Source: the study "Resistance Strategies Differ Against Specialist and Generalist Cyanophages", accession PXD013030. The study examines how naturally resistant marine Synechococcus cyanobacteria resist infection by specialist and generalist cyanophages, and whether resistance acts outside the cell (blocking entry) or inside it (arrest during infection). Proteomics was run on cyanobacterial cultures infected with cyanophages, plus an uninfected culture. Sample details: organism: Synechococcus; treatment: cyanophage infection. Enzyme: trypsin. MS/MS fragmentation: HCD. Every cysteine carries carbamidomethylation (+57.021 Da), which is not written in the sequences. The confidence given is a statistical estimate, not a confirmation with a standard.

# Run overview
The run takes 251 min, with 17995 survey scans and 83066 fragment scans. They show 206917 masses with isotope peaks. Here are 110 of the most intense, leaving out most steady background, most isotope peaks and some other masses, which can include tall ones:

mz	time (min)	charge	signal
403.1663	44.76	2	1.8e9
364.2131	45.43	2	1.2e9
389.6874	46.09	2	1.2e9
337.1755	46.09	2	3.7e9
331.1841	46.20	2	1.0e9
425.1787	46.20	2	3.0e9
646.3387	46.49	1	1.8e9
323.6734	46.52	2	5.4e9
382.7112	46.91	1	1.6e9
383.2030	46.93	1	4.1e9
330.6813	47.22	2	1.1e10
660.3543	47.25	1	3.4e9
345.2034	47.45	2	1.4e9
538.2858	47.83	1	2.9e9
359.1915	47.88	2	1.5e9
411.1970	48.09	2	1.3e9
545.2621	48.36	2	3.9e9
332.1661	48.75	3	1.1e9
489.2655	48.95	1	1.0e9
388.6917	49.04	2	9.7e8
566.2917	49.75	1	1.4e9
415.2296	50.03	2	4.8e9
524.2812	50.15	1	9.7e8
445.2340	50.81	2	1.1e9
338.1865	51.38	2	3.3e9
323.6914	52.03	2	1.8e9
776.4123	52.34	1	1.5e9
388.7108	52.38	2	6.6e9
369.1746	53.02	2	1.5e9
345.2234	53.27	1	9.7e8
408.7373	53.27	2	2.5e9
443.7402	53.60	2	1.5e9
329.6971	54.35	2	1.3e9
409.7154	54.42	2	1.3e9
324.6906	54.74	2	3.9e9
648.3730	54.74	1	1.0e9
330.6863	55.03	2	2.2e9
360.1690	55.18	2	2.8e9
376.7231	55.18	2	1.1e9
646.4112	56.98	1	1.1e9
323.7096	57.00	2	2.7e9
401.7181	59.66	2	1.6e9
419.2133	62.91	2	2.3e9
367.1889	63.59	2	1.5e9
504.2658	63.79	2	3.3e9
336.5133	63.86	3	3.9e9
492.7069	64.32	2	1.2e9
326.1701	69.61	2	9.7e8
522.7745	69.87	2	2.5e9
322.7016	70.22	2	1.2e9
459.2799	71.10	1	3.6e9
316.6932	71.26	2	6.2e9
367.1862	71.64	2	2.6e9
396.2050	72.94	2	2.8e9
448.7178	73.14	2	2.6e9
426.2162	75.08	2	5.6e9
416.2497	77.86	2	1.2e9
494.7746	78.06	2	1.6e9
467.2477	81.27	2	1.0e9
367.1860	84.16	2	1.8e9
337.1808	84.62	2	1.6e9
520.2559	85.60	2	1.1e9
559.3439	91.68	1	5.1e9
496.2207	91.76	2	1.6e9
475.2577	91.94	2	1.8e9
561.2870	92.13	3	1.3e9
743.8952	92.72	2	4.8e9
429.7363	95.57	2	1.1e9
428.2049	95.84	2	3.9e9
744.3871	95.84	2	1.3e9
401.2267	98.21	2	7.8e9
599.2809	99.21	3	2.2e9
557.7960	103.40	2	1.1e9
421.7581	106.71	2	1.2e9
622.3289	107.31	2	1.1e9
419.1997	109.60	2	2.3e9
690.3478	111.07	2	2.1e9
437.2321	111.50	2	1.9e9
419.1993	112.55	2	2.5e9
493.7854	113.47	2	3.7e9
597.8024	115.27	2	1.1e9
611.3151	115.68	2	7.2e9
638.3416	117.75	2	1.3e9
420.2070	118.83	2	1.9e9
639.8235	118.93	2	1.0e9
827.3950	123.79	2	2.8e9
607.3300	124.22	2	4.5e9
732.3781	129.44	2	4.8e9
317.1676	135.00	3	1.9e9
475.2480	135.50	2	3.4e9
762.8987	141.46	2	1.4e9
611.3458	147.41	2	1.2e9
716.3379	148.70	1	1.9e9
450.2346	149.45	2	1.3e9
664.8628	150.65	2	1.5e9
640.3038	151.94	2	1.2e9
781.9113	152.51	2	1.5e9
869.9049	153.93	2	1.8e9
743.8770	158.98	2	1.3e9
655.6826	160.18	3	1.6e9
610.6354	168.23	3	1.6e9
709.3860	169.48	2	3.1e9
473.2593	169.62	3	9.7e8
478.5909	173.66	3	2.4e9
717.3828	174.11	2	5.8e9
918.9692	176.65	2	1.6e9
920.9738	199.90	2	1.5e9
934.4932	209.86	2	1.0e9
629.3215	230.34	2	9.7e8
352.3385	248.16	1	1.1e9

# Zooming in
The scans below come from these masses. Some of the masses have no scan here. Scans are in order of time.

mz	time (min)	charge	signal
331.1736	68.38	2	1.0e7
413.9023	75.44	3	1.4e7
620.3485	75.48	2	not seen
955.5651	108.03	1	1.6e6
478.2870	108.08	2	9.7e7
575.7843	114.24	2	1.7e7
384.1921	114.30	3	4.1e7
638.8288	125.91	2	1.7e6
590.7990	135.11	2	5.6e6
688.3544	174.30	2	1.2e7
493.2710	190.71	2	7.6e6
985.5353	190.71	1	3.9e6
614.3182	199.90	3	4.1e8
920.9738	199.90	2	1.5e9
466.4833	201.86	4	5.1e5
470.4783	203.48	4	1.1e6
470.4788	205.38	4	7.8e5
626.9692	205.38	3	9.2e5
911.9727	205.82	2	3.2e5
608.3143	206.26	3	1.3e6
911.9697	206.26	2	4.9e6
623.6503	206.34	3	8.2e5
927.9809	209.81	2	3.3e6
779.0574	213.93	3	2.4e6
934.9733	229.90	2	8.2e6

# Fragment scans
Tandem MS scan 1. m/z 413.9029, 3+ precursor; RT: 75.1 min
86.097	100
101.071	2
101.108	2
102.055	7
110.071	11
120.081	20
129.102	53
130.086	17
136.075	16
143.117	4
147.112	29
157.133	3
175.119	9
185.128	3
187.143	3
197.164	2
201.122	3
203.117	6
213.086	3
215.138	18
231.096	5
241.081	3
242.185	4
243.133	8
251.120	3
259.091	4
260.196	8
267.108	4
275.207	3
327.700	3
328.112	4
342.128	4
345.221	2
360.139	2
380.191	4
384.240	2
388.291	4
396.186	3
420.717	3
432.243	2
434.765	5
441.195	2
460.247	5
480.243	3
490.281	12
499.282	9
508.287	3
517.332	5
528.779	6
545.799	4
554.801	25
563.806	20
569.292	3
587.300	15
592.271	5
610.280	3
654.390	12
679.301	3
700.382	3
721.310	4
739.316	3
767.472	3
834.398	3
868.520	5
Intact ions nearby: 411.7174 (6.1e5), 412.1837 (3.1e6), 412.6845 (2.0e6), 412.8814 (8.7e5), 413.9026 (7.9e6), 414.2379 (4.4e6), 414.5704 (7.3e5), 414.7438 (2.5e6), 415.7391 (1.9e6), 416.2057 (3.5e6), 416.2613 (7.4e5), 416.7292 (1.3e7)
Explained peaks: 147.11 is y1, 275.21 is y2, 388.29 is y3, 517.33 is y4, 654.39 is y5, 327.70 is y5++, 767.47 is y6, 384.24 is y6++, 868.52 is y7, 434.77 is y7++, 499.28 is y8++, 563.81 is y9++, 243.13 is b2, 129.10 is y1-H2O, 130.09 is y1-NH3, 490.28 is y8-H2O++, 554.80 is y9-H2O++, 834.40 is b7-H2O, 215.14 is a2, 213.09 is int(ET-H2O), 231.10 is int(ET), 241.08 is int(EE-H2O), 242.19 is int(LK), 259.09 is int(EE), 267.11 is int(HE), 342.13 is int(EET-H2O), 360.14 is int(EET), 380.19 is int(IHE), 508.29 is int(HELK), 86.10 is immonium L/I, 101.11 is immonium K, 102.06 is immonium E, 110.07 is immonium H
Call: IEETIHELKK, 99%

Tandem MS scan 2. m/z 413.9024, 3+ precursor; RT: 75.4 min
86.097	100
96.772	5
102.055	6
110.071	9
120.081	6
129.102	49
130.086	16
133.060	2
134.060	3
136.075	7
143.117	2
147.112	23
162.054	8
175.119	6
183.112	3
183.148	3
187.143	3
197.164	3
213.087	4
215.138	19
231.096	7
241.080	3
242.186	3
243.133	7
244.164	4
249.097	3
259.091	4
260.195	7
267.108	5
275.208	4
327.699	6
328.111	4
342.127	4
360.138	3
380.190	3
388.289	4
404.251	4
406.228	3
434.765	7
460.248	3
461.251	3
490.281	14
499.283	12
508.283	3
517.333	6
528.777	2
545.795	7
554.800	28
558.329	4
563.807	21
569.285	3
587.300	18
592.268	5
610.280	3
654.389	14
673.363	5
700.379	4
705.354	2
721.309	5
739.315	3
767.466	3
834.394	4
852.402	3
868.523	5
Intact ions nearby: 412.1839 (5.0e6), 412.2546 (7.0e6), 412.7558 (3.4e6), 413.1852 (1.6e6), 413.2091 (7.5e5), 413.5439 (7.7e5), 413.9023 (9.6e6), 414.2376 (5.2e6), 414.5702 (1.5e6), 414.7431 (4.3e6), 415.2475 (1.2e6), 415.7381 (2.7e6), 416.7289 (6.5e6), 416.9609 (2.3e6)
Same precursor as scan 1 and at about the same time. Recurring here: scan 1's y4, y5, y5++, y6, y7, y7++, y8++ and y9++.
Explained peaks: 147.11 is y1, 275.21 is y2, 388.29 is y3, 517.33 is y4, 654.39 is y5, 327.70 is y5++, 767.47 is y6, 868.52 is y7, 434.77 is y7++, 499.28 is y8++, 563.81 is y9++, 243.13 is b2, 852.40 is b7, 129.10 is y1-H2O, 130.09 is y1-NH3, 490.28 is y8-H2O++, 554.80 is y9-H2O++, 705.35 is b6-H2O, 834.39 is b7-H2O, 215.14 is a2, 213.09 is int(ET-H2O), 231.10 is int(ET), 241.08 is int(EE-H2O), 242.19 is int(LK), 249.10 is int(HE-H2O), 259.09 is int(EE), 267.11 is int(HE), 342.13 is int(EET-H2O), 360.14 is int(EET), 380.19 is int(IHE), 508.28 is int(HELK), 86.10 is immonium L/I, 102.06 is immonium E, 110.07 is immonium H
Call: IEETIHELKK, 99%

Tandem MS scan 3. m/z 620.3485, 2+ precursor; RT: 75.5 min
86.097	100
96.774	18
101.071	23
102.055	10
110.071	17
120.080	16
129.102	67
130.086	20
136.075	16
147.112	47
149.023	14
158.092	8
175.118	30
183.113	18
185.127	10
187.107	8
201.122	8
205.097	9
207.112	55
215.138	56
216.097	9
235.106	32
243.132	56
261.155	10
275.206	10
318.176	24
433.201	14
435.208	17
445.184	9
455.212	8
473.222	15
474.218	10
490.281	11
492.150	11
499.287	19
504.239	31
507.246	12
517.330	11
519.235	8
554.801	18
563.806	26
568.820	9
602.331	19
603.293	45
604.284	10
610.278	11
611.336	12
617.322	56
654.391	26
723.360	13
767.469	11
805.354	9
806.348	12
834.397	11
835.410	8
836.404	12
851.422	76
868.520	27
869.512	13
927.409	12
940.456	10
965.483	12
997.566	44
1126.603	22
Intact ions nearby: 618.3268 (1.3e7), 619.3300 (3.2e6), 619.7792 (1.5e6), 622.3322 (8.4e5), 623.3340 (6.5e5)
The same neutral mass as scan 2, at another charge and at about the same time. The peaks in common include scan 2's y1, y2, y4, y5, y6, y7, y8++ and y9++.
Explained peaks: 147.11 is y1, 275.21 is y2, 517.33 is y4, 654.39 is y5, 767.47 is y6, 868.52 is y7, 997.57 is y8, 499.29 is y8++, 1126.60 is y9, 563.81 is y9++, 243.13 is b2, 473.22 is b4, 723.36 is b6, 965.48 is b8, 129.10 is y1-H2O, 130.09 is y1-NH3, 490.28 is y8-H2O++, 554.80 is y9-H2O++, 455.21 is b4-H2O, 834.40 is b7-H2O, 215.14 is a2, 611.34 is parent-H2O++, 86.10 is immonium L/I, 102.06 is immonium E, 110.07 is immonium H
Call: IEETIHELKK, 99%

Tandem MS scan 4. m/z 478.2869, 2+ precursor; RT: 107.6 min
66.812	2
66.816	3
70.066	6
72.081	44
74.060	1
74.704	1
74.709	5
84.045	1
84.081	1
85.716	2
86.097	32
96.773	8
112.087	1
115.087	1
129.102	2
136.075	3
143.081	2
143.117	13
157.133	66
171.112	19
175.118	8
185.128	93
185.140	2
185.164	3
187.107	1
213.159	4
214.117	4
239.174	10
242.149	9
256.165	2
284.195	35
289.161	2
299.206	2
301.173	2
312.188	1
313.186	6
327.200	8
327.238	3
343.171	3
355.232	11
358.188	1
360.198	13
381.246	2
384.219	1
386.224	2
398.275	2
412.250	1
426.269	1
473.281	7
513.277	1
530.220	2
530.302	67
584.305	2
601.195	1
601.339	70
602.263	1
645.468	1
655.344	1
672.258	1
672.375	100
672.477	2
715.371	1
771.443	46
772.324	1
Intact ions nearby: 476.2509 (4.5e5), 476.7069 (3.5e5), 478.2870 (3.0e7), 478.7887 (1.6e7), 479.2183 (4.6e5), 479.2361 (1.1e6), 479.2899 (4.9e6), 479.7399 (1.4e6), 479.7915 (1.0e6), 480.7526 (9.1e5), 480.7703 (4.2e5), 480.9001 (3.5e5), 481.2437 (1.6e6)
Explained peaks: 175.12 is y1, 289.16 is y2, 360.20 is y3, 473.28 is y4, 530.30 is y5, 601.34 is y6, 301.17 is y6++, 672.38 is y7, 771.44 is y8, 386.22 is y8++, 185.13 is b2, 284.20 is b3, 355.23 is b4, 426.27 is b5, 343.17 is y3-NH3, 513.28 is y5-NH3, 655.34 is y7-NH3, 157.13 is a2, 327.24 is a4, 398.28 is a5, 115.09 is int(AA-CO), 143.08 is int(AA), 143.12 is int(VA-CO), 171.11 is int(VA), 185.16 is int(LV-CO), 213.16 is int(LV), 242.15 is int(VAA), 313.19 is int(AAGL), 72.08 is immonium V, 86.10 is immonium L/I, 112.09 is immonium R-NH3
Call: ALVAAGLANR, 99%

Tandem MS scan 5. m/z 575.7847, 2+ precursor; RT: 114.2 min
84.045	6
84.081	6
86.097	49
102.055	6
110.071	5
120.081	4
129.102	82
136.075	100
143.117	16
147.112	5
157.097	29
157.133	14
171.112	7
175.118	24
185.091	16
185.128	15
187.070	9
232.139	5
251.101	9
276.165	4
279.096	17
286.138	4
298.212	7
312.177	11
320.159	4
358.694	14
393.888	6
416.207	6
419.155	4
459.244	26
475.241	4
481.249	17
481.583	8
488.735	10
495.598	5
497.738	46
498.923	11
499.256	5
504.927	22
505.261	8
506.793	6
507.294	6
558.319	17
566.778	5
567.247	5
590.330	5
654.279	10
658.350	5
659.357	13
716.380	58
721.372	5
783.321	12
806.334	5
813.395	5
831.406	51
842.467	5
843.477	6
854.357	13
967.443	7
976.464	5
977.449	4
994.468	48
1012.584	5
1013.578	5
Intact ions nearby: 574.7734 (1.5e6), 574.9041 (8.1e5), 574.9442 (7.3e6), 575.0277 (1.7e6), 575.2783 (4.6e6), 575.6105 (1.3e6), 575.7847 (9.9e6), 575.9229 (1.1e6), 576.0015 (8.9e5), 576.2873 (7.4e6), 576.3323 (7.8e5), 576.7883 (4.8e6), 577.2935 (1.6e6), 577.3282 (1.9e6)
Explained peaks: 175.12 is y1, 312.18 is y2, 459.24 is y3, 659.36 is y5, 716.38 is y6, 358.69 is y6++, 831.41 is y7, 416.21 is y7++, 994.47 is y8, 497.74 is y8++, 157.10 is b2, 320.16 is b3, 813.40 is y7-H2O, 977.45 is y8-NH3, 129.10 is a2, 566.78 is parent-H2O++, 251.10 is int(YD-CO), 279.10 is int(YD), 110.07 is immonium H, 120.08 is immonium F, 136.08 is immonium Y
Call: GVYDGTVFHR, 99%

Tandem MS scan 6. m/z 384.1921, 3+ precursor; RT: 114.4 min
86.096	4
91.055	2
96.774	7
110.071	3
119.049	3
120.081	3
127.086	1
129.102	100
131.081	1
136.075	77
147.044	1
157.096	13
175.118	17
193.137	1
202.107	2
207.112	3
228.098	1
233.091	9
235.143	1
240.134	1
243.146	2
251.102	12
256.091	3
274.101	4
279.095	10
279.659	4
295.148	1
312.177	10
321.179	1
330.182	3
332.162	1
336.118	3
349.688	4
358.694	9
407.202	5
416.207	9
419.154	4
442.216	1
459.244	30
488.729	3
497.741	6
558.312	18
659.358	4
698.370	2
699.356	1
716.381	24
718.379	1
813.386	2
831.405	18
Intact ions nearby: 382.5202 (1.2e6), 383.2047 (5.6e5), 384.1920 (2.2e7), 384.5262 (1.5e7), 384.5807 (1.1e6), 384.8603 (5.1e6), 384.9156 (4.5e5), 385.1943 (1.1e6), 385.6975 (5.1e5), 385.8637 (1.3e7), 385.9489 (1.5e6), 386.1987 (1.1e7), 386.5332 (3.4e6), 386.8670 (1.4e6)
The same neutral mass as scan 5, in a different charge state and at about the same time. Shared peaks include scan 5's y2, y3, y5, y6, y6++, y7, y7++ and y8++.
Explained peaks: 175.12 is y1, 312.18 is y2, 459.24 is y3, 558.31 is y4, 279.66 is y4++, 659.36 is y5, 330.18 is y5++, 716.38 is y6, 358.69 is y6++, 831.41 is y7, 416.21 is y7++, 497.74 is y8++, 332.16 is y8+++, 157.10 is b2, 488.73 is b9++, 295.15 is y2-NH3, 442.22 is y3-NH3, 321.18 is y5-H2O++, 698.37 is y6-H2O, 699.36 is y6-NH3, 349.69 is y6-H2O++, 407.20 is y7-H2O++, 129.10 is a2, 251.10 is int(YD-CO), 256.09 is int(DGT-H2O), 274.10 is int(DGT), 279.10 is int(YD), 336.12 is int(YDG), 110.07 is immonium H, 120.08 is immonium F, 136.08 is immonium Y
Call: GVYDGTVFHR, 99%

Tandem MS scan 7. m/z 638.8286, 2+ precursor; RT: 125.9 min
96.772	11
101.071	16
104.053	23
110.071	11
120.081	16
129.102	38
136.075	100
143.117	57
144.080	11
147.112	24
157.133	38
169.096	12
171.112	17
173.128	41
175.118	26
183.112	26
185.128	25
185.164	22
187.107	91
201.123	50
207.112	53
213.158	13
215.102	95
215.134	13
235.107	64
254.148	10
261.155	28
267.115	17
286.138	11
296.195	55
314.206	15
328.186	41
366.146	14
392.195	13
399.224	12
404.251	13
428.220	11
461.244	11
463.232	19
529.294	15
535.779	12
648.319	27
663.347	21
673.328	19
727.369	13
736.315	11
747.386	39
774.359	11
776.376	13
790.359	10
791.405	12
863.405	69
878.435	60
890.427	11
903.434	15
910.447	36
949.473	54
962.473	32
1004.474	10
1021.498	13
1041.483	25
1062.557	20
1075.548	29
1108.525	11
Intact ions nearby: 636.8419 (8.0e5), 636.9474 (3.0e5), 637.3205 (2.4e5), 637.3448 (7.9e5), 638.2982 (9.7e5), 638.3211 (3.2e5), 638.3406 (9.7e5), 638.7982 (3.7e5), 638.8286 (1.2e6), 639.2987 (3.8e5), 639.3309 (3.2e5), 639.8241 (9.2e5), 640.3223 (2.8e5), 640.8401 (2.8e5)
Explained peaks: 147.11 is y1, 261.16 is y2, 392.20 is y3, 463.23 is y4, 663.35 is y6, 791.41 is y7, 878.44 is y8, 949.47 is y9, 1062.56 is y10, 215.10 is b2, 328.19 is b3, 399.22 is b4, 129.10 is y1-H2O, 187.11 is a2, 101.07 is immonium Q, 104.05 is immonium M
Call: DVLASQSLAMNK, 99%

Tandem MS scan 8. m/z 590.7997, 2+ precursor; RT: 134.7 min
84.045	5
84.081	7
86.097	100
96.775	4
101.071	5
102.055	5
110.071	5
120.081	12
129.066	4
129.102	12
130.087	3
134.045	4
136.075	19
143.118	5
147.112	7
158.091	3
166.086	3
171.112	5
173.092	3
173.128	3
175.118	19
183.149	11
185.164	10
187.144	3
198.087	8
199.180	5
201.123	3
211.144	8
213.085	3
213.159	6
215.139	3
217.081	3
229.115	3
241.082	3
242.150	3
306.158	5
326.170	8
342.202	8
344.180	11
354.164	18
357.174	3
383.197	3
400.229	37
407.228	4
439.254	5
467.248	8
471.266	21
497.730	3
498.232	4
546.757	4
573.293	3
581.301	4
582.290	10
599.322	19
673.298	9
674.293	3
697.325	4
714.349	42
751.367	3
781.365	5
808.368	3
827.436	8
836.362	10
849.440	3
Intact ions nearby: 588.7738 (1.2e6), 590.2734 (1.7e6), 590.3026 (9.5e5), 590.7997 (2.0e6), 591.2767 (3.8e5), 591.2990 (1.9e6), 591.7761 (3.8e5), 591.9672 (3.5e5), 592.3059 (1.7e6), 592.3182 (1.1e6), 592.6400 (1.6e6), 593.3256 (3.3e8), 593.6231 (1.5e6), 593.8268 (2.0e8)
Explained peaks: 175.12 is y1, 400.23 is y3, 471.27 is y4, 599.32 is y5, 714.35 is y6, 827.44 is y7, 241.08 is b2, 354.16 is b3, 467.25 is b4, 781.37 is b7, 158.09 is y1-NH3, 697.33 is y6-NH3, 84.05 is a1, 213.09 is a2, 326.17 is a3, 439.25 is a4, 582.29 is parent-NH3++, 201.12 is int(LD-CO), 229.12 is int(LD), 342.20 is int(LLD), 357.17 is int(LDQ), 86.10 is immonium L/I, 101.07 is immonium Q, 102.06 is immonium E
Call: [Gln->pyro-Glu]-QELLDQAPQR, 99%

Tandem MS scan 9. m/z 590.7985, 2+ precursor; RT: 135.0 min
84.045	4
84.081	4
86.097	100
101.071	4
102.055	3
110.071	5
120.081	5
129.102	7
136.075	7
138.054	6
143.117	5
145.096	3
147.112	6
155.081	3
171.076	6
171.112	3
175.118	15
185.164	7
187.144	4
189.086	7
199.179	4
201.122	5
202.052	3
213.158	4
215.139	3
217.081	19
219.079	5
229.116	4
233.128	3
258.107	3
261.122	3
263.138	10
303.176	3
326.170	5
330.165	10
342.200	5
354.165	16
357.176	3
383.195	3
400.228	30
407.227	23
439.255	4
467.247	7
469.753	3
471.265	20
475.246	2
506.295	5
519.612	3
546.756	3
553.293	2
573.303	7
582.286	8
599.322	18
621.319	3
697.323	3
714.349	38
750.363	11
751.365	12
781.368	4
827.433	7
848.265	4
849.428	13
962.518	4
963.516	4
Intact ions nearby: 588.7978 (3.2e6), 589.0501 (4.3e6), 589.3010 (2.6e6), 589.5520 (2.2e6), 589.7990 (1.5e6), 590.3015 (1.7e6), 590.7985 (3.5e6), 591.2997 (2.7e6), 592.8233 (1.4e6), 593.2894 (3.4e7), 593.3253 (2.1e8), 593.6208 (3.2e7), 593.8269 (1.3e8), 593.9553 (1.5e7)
The same precursor as scan 8 and at about the same time. The peaks in common include that scan's b4, b7, y1, y3, y4, y5, y6 and y7.
Explained peaks: 175.12 is y1, 303.18 is y2, 400.23 is y3, 471.27 is y4, 599.32 is y5, 714.35 is y6, 827.43 is y7, 354.17 is b3, 467.25 is b4, 781.37 is b7, 697.32 is y6-NH3, 84.05 is a1, 326.17 is a3, 439.26 is a4, 201.12 is int(LD-CO), 229.12 is int(LD), 342.20 is int(LLD), 357.18 is int(LDQ), 86.10 is immonium L/I, 101.07 is immonium Q, 102.06 is immonium E
Call: [Gln->pyro-Glu]-QELLDQAPQR, 99%

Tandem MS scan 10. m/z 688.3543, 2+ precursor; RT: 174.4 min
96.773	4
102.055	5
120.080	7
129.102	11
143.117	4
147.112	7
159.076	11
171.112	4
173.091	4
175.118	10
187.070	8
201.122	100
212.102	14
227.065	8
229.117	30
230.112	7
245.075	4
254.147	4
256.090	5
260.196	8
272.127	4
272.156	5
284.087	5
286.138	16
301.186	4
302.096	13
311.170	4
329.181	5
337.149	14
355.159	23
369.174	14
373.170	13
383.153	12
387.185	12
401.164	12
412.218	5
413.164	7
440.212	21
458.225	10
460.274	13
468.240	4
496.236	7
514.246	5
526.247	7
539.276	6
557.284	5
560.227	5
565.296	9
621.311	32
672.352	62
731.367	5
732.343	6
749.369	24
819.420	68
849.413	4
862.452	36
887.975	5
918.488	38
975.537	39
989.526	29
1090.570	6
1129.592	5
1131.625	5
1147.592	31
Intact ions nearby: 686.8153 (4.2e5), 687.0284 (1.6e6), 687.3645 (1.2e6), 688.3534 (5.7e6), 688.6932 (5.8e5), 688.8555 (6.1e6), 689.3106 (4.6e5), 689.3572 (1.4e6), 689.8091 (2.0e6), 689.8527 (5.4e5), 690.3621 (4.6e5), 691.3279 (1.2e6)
Explained peaks: 147.11 is y1, 260.20 is y2, 460.27 is y4, 672.35 is y6, 819.42 is y7, 918.49 is y8, 989.53 is y9, 1090.57 is y10, 1147.59 is y11, 229.12 is b2, 286.14 is b3, 387.19 is b4, 458.23 is b5, 129.10 is y1-H2O, 1129.59 is y11-H2O, 565.30 is y11-H2O++, 369.17 is b4-H2O, 440.21 is b5-H2O, 539.28 is b6-H2O, 201.12 is a2, 143.12 is int(IG-CO), 159.08 is int(GT), 171.11 is int(IG), 173.09 is int(TA), 187.07 is int(DA), 212.10 is int(GTA-H2O), 230.11 is int(GTA), 329.18 is int(GTAV), 413.16 is int(PDAE), 526.25 is int(PDAEL), 102.06 is immonium E, 120.08 is immonium F
Call: DIGTAVFPDAELK, 99%

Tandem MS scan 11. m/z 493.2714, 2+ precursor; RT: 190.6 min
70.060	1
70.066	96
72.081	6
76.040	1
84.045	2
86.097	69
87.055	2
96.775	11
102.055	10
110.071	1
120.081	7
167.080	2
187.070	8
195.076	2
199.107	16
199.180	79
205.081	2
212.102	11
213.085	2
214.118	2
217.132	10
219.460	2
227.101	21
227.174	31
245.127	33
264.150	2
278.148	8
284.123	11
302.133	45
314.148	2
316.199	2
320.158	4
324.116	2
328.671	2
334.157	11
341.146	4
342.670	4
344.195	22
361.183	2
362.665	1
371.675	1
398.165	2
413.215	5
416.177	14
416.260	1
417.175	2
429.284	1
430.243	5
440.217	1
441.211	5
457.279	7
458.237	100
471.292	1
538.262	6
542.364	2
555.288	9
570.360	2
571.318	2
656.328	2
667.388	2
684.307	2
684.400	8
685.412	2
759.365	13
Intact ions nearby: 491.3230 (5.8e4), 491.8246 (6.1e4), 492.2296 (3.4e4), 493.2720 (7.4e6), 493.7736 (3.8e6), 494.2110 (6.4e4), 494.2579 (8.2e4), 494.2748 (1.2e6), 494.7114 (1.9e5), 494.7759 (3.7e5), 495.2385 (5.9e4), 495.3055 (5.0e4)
Explained peaks: 76.04 is y1, 205.08 is y2, 302.13 is y3, 416.18 is y4, 759.37 is y7, 227.17 is b2, 471.29 is b4, 570.36 is b5, 684.40 is b6, 187.07 is y2-H2O, 284.12 is y3-H2O, 398.17 is y4-H2O, 667.39 is b6-NH3, 199.18 is a2, 542.36 is a5, 199.11 is int(PE-CO), 212.10 is int(NP), 214.12 is int(VN), 217.13 is int(PF-CO), 227.10 is int(PE), 245.13 is int(PF), 341.15 is int(NPE), 344.20 is int(PFV), 361.18 is int(FVN), 457.28 is int(LPFV), 458.24 is int(PFVN), 555.29 is int(PFVNP), 70.07 is immonium P, 72.08 is immonium V, 84.05 is immonium E-H2O, 86.10 is immonium L/I, 87.06 is immonium N, 102.06 is immonium E, 120.08 is immonium F
Call: LLPFVNPEG, 99%

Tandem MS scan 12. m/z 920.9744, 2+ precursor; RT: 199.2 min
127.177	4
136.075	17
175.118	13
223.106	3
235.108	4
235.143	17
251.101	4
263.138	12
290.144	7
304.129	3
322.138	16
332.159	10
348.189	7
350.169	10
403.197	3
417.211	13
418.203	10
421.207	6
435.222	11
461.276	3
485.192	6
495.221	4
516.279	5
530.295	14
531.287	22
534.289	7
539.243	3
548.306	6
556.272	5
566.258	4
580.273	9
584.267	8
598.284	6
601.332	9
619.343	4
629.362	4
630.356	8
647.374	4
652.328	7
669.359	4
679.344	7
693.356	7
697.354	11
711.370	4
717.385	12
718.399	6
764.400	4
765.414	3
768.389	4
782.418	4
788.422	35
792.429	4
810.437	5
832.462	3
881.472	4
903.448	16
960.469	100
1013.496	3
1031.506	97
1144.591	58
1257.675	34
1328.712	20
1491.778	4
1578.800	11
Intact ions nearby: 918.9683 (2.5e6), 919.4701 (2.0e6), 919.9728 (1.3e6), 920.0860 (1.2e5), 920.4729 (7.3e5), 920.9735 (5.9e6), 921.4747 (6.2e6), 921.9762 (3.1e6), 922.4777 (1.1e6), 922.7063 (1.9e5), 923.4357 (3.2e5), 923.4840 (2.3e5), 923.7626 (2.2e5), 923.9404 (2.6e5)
Explained peaks: 175.12 is y1, 290.14 is y2, 418.20 is y3, 531.29 is y4, 630.36 is y5, 717.39 is y6, 788.42 is y7, 903.45 is y8, 960.47 is y9, 1031.51 is y10, 1144.59 is y11, 1257.68 is y12, 1328.71 is y13, 1491.78 is y14, 1578.80 is y15, 263.14 is b2, 350.17 is b3, 584.27 is b5, 697.35 is b6, 810.44 is b7, 881.47 is b8, 1013.50 is y10-H2O, 332.16 is b3-H2O, 495.22 is b4-H2O, 566.26 is b5-H2O, 679.34 is b6-H2O, 792.43 is b7-H2O, 235.14 is a2, 556.27 is a5, 669.36 is a6, 223.11 is int(SY-CO), 235.11 is int(YA), 251.10 is int(SY), 304.13 is int(SYA-H2O), 322.14 is int(SYA), 348.19 is int(YAL), 421.21 is int(VSYA), 435.22 is int(SYAL), 461.28 is int(YALL), 136.08 is immonium Y
Call: YVSYALLAGDASVLQDR, 99%

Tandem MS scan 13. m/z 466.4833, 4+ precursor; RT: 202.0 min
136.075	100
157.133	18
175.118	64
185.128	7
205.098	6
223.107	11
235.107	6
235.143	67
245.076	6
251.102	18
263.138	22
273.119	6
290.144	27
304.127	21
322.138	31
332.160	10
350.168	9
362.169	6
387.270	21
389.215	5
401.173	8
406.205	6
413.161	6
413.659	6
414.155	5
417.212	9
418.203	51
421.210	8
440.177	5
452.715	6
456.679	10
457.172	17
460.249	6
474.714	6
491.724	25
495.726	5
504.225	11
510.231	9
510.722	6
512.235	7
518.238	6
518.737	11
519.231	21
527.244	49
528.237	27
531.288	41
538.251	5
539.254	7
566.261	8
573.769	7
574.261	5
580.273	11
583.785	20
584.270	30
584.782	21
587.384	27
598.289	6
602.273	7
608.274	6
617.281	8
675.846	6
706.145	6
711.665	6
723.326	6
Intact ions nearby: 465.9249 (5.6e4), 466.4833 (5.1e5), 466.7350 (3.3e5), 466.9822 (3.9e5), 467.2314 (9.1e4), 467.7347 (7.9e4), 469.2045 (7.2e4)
Against scan 12, the neutral mass is about 21.97 Da heavier. Recurring here: that scan's b2, b3, b5, y1, y2, y3 and y4.
Explained peaks: 175.12 is y1, 290.14 is y2, 418.20 is y3, 531.29 is y4, 491.72 is y9++, 527.24 is y10++, 583.79 is y11++, 675.85 is y13++, 263.14 is b2, 350.17 is b3, 584.27 is b5, 273.12 is y2-NH3, 401.17 is y3-NH3, 518.24 is y10-H2O++, 518.74 is y10-NH3++, 332.16 is b3-H2O, 566.26 is b5-H2O, 235.14 is a2, 157.13 is int(AL-CO), 185.13 is int(AL), 223.11 is int(SY-CO), 235.11 is int(YA), 251.10 is int(SY), 304.13 is int(SYA-H2O), 322.14 is int(SYA), 136.08 is immonium Y
Call: YVSYALLAGDASVLQDR plus a sodium ion in place of a proton (+21.982 Da), site not determined, 90%

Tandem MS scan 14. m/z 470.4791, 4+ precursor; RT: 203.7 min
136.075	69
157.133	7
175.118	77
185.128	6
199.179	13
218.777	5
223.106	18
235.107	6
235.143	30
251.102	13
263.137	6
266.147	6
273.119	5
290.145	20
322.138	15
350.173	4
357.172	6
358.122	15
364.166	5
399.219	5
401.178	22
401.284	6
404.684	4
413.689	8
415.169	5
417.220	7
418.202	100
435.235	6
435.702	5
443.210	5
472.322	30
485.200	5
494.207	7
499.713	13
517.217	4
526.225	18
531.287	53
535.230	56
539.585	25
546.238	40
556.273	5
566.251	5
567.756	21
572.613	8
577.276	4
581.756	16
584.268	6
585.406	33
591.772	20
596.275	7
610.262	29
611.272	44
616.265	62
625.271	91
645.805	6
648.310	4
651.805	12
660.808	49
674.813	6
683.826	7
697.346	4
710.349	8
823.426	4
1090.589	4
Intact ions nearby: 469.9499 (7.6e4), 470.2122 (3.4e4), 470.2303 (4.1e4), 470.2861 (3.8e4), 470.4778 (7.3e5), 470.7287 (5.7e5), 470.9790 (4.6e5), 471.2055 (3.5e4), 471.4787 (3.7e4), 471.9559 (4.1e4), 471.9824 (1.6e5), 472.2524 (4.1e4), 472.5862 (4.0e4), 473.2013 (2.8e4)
Relative to scan 12, this peptide measures about 37.95 Da heavier. Shared peaks include scan 12's b2, b3, b5, b6, y1, y2, y3 and y4.
Explained peaks: 175.12 is y1, 290.15 is y2, 418.20 is y3, 531.29 is y4, 266.15 is y4++, 499.71 is y9++, 535.23 is y10++, 591.77 is y11++, 648.31 is y12++, 683.83 is y13++, 263.14 is b2, 350.17 is b3, 584.27 is b5, 697.35 is b6, 273.12 is y2-NH3, 401.18 is y3-NH3, 526.23 is y10-H2O++, 566.25 is b5-H2O, 235.14 is a2, 556.27 is a5, 157.13 is int(AL-CO), 185.13 is int(AL), 223.11 is int(SY-CO), 235.11 is int(YA), 251.10 is int(SY), 322.14 is int(SYA), 357.17 is int(LQD), 136.08 is immonium Y
Call: YVSYALLAGDASVLQDR plus a potassium ion in place of a proton (+37.956 Da), site not determined, 90%

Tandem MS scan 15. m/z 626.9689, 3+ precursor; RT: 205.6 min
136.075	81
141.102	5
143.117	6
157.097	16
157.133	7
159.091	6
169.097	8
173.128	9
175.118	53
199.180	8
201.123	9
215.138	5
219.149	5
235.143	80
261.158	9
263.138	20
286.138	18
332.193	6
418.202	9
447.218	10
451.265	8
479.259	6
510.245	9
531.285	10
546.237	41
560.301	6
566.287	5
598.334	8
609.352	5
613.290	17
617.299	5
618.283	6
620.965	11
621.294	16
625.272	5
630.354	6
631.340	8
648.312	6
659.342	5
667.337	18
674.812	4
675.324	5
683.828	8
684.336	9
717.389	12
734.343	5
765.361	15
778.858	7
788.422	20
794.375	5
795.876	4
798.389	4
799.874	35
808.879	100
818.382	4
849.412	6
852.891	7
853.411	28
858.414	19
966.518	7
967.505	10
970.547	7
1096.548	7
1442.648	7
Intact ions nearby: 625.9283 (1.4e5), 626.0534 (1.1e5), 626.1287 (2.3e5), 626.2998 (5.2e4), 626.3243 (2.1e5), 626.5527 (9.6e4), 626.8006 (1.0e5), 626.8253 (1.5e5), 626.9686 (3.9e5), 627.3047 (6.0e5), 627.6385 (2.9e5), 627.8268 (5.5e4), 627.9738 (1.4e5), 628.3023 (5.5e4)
Same neutral mass as scan 14, in a different charge state, but 2 min later. The peaks in common include scan 14's b2, y1, y3, y4, y12++ and y13++.
Explained peaks: 175.12 is y1, 418.20 is y3, 531.29 is y4, 630.35 is y5, 717.39 is y6, 788.42 is y7, 648.31 is y12++, 683.83 is y13++, 765.36 is y14++, 808.88 is y15++, 858.41 is y16++, 263.14 is b2, 675.32 is y13-NH3++, 799.87 is y15-H2O++, 849.41 is y16-H2O++, 235.14 is a2, 620.97 is parent-H2O+++, 621.29 is parent-NH3+++, 136.08 is immonium Y, 684.34 is y13++ 13C
Call: YVSYALLAGDASVLQDR with a potassium ion in place of a proton (+37.956 Da) (unlocalised), 90%

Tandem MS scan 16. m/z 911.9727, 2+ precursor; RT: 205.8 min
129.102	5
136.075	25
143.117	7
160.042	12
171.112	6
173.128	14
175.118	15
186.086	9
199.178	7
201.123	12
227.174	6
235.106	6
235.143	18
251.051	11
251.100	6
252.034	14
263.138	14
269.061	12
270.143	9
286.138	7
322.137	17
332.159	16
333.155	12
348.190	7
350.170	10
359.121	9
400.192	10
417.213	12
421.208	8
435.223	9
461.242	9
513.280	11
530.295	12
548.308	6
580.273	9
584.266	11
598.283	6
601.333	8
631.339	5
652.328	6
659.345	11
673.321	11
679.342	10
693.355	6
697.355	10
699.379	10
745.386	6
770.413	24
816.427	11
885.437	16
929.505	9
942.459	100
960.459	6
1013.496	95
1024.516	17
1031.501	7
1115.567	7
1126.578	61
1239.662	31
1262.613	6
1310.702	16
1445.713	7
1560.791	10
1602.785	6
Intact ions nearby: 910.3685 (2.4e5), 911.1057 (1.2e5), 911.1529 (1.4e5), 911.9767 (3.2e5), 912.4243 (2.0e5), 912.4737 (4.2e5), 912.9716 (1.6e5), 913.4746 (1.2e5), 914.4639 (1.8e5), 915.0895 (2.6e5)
Explained peaks: nothing assigned
Call: unassigned

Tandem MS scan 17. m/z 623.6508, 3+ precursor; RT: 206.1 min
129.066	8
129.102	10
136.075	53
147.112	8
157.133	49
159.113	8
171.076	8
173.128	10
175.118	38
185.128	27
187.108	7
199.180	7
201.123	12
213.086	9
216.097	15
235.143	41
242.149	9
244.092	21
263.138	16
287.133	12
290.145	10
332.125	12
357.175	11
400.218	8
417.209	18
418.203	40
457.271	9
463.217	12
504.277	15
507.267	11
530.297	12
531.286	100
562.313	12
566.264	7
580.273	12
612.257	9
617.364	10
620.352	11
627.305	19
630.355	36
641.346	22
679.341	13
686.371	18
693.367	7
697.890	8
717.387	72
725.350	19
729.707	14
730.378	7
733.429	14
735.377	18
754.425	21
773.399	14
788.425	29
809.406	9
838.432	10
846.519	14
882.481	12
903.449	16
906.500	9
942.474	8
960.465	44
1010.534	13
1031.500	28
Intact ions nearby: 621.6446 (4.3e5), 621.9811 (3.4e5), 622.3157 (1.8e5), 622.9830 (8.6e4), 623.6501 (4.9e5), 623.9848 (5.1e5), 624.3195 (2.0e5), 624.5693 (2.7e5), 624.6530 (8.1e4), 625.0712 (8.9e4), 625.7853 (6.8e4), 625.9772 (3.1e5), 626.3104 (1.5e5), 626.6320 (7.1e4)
Compared with scan 12, the neutral mass is about 28.00 Da heavier. The peaks in common include scan 12's y3, y4, y5, y6, y7, y8, y9 and y10. Moved by the same mass: that scan's b6 to 725.35, b7 to 838.43.
Explained peaks: 175.12 is y1, 290.15 is y2, 418.20 is y3, 531.29 is y4, 630.36 is y5, 717.39 is y6, 788.43 is y7, 903.45 is y8, 960.47 is y9, 1031.50 is y10, 263.14 is b2, 725.35 is b6, 838.43 is b7, 235.14 is a2, 129.07 is int(AG), 157.13 is int(AL-CO), 159.11 is int(SV-CO), 185.13 is int(AL), 187.11 is int(SV), 216.10 is int(QD-CO), 242.15 is int(LQ), 244.09 is int(QD), 357.18 is int(LQD), 463.22 is int(S[Formyl]YAL), 136.08 is immonium Y
Call: YVS[Formyl]YALLAGDASVLQDR, 80%

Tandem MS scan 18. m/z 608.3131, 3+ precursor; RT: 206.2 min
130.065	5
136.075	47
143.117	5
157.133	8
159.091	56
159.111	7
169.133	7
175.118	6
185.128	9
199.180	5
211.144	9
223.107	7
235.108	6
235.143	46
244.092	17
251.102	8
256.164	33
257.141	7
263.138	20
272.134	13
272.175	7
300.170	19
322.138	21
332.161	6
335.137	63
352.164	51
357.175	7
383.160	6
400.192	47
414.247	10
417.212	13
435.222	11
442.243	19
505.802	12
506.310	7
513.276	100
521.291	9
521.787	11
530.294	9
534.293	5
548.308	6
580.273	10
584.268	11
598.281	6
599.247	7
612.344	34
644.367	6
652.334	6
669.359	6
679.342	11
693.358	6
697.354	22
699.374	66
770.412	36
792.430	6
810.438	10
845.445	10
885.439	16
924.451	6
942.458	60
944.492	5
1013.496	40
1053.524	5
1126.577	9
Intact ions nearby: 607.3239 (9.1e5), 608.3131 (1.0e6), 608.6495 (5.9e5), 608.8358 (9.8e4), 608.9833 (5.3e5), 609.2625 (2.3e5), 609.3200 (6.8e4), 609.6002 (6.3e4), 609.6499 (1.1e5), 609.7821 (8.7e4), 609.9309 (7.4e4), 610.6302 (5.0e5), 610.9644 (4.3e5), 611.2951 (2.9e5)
Relative to scan 12, this peptide measures about 18.02 Da lighter. Recurring here: scan 12's b2, b5, b6, b7 and y1. Shifted by that mass: scan 12's y2 to 272.13, y3 to 400.19, y4 to 513.28, y5 to 612.34, y6 to 699.37.
Explained peaks: 175.12 is y1, 272.13 is y2, 400.19 is y3, 513.28 is y4, 257.14 is y4++, 612.34 is y5, 699.37 is y6, 770.41 is y7, 885.44 is y8, 942.46 is y9, 1013.50 is y10, 1126.58 is y11, 263.14 is b2, 584.27 is b5, 697.35 is b6, 810.44 is b7, 1053.52 is b10, 924.45 is y9-H2O, 332.16 is b3-H2O, 679.34 is b6-H2O, 792.43 is b7-H2O, 235.14 is a2, 669.36 is a6, 157.13 is int(AL-CO), 185.13 is int(AL), 223.11 is int(SY-CO), 235.11 is int(YA), 244.09 is int(AGD), 251.10 is int(SY), 322.14 is int(SYA), 357.18 is int(LAGD), 435.22 is int(SYAL), 136.08 is immonium Y
Call: YVSYALLAGDASVLQD[Dehydrated]R, 90%

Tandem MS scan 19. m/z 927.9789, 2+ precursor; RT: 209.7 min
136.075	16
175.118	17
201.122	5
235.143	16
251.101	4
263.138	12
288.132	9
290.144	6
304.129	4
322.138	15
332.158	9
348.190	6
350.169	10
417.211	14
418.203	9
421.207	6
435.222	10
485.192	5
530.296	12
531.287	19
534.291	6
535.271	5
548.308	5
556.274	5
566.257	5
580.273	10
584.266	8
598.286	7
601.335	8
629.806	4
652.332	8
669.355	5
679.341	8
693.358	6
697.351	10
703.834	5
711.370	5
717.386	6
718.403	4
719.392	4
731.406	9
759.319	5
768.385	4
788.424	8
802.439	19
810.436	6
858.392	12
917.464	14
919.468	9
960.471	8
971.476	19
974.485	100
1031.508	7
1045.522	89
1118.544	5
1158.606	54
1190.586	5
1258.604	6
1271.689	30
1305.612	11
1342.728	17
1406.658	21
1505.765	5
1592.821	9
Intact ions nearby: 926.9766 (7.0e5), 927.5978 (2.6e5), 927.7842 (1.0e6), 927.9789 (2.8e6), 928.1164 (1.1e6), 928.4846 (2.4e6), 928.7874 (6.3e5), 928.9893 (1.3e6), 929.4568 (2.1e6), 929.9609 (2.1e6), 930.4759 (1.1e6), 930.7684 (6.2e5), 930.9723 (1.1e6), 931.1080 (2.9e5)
Explained peaks: nothing assigned
Call: no reliable match

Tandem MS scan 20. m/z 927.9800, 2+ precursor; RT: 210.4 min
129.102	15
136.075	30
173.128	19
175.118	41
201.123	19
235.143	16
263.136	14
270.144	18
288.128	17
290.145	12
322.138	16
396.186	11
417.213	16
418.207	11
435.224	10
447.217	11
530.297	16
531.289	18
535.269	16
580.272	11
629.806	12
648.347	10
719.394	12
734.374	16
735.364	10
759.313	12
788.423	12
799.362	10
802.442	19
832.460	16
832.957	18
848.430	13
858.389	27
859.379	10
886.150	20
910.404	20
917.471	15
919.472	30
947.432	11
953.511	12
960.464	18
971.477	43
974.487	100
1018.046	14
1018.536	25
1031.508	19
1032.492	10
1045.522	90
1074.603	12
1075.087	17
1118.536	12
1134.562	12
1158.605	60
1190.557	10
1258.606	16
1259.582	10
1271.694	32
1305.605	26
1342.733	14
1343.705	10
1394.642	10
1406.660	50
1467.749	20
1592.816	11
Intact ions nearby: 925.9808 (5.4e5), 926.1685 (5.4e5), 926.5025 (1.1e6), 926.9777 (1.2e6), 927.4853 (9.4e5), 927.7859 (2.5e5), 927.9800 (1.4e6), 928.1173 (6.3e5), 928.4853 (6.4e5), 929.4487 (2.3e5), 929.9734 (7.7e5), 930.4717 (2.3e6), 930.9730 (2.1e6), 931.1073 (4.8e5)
Explained peaks: nothing assigned
Call: no peptide assigned

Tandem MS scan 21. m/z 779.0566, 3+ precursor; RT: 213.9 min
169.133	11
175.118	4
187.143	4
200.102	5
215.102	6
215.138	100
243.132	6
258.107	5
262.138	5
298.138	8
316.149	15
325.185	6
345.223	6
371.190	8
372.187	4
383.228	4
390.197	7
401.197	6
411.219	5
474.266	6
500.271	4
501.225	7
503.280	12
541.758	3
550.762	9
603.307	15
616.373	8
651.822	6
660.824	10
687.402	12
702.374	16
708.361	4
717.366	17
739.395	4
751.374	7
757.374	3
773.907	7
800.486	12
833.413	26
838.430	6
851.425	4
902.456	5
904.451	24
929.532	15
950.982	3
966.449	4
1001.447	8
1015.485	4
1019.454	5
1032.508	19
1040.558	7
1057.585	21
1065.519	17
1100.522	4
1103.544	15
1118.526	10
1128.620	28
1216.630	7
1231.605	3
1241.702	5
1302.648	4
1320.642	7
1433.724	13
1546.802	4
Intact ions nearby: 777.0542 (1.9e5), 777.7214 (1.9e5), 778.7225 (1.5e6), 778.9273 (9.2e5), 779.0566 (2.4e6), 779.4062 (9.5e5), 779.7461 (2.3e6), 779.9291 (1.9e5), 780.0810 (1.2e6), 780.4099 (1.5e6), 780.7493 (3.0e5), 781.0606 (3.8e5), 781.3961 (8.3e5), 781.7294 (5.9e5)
Explained peaks: 175.12 is y1, 345.22 is y3, 474.27 is y4, 603.31 is y5, 702.37 is y6, 833.41 is y7, 904.45 is y8, 1032.51 is y9, 1103.54 is y10, 1216.63 is y11, 372.19 is b4, 1019.45 is b11, 1118.53 is b12, 1231.61 is b13, 1302.65 is b14, 651.82 is b14++, 751.37 is b16++, 1015.49 is y9-NH3, 298.14 is b3-NH3, 1001.45 is b11-H2O, 501.23 is b11-H2O++, 1100.52 is b12-H2O, 550.76 is b12-H2O++
Call: DKAGDGTTTATVLAQAMVEEGLR picked at isotope +1, 99%

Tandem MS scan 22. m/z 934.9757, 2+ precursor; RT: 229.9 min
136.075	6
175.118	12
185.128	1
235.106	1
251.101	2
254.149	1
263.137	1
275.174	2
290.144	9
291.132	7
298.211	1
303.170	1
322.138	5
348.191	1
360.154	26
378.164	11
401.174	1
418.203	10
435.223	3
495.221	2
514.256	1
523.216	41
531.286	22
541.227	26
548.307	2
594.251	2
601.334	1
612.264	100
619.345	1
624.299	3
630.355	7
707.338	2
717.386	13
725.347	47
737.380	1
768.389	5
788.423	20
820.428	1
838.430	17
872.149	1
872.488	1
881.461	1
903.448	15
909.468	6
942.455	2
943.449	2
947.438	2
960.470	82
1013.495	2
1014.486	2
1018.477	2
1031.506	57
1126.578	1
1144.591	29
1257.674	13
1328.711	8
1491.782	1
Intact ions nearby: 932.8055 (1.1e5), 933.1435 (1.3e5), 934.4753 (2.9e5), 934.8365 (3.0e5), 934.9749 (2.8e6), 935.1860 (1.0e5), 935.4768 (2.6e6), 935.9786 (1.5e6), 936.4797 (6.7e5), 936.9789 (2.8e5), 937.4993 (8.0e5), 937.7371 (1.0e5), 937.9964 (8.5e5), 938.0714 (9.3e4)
Relative to scan 12, this peptide measures about 28.00 Da heavier. Recurring here: scan 12's y7, y8, y9, y10, y11, y12, y13 and y14. Moved by the same mass: scan 12's b2 to 291.13, b3 to 378.16, b5 to 612.26, b6 to 725.35, b7 to 838.43.
Explained peaks: 175.12 is y1, 290.14 is y2, 418.20 is y3, 531.29 is y4, 630.36 is y5, 717.39 is y6, 788.42 is y7, 903.45 is y8, 960.47 is y9, 1031.51 is y10, 1144.59 is y11, 1257.67 is y12, 1328.71 is y13, 1491.78 is y14, 291.13 is b2, 378.16 is b3, 541.23 is b4, 612.26 is b5, 725.35 is b6, 838.43 is b7, 909.47 is b8, 401.17 is y3-NH3, 514.26 is y4-NH3, 942.46 is y9-H2O, 943.45 is y9-NH3, 1013.50 is y10-H2O, 1014.49 is y10-NH3, 1126.58 is y11-H2O, 737.38 is y14-H2O++, 360.15 is b3-H2O, 523.22 is b4-H2O, 594.25 is b5-H2O, 707.34 is b6-H2O, 820.43 is b7-H2O, 263.14 is a2, 185.13 is int(AL), 235.11 is int(YA), 251.10 is int(SY), 298.21 is int(ALL), 322.14 is int(SYA), 348.19 is int(YAL), 435.22 is int(SYAL), 136.08 is immonium Y
Call: [Formyl]-YVSYALLAGDASVLQDR, 85%

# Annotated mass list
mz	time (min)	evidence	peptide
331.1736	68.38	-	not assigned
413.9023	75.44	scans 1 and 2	IEETIHELKK
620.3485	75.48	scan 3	IEETIHELKK
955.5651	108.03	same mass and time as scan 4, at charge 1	ALVAAGLANR
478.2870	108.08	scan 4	ALVAAGLANR
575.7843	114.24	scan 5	GVYDGTVFHR
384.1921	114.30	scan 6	GVYDGTVFHR
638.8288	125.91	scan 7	DVLASQSLAMNK
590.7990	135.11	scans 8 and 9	[Gln->pyro-Glu]-QELLDQAPQR
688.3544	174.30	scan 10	DIGTAVFPDAELK
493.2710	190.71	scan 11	LLPFVNPEG
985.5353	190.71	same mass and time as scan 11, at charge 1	LLPFVNPEG
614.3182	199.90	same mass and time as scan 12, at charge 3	YVSYALLAGDASVLQDR
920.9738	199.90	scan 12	YVSYALLAGDASVLQDR
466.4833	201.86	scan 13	YVSYALLAGDASVLQDR with a sodium ion in place of a proton (+21.982 Da) (unlocalised)
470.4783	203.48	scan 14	YVSYALLAGDASVLQDR, carrying a potassium ion in place of a proton (+37.956 Da) at an undetermined site
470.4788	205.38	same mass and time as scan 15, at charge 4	YVSYALLAGDASVLQDR + a potassium ion in place of a proton (+37.956 Da) (site open)
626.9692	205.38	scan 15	YVSYALLAGDASVLQDR with a potassium ion in place of a proton (+37.956 Da) (unlocalised)
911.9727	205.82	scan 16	not assigned
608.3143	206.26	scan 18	YVSYALLAGDASVLQD[Dehydrated]R
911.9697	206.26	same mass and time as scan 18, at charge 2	YVSYALLAGDASVLQD[Dehydrated]R
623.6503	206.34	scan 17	YVS[Formyl]YALLAGDASVLQDR (uncertain)
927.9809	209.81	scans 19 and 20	not assigned
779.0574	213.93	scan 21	DKAGDGTTTATVLAQAMVEEGLR picked at isotope +1
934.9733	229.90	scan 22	[Formyl]-YVSYALLAGDASVLQDR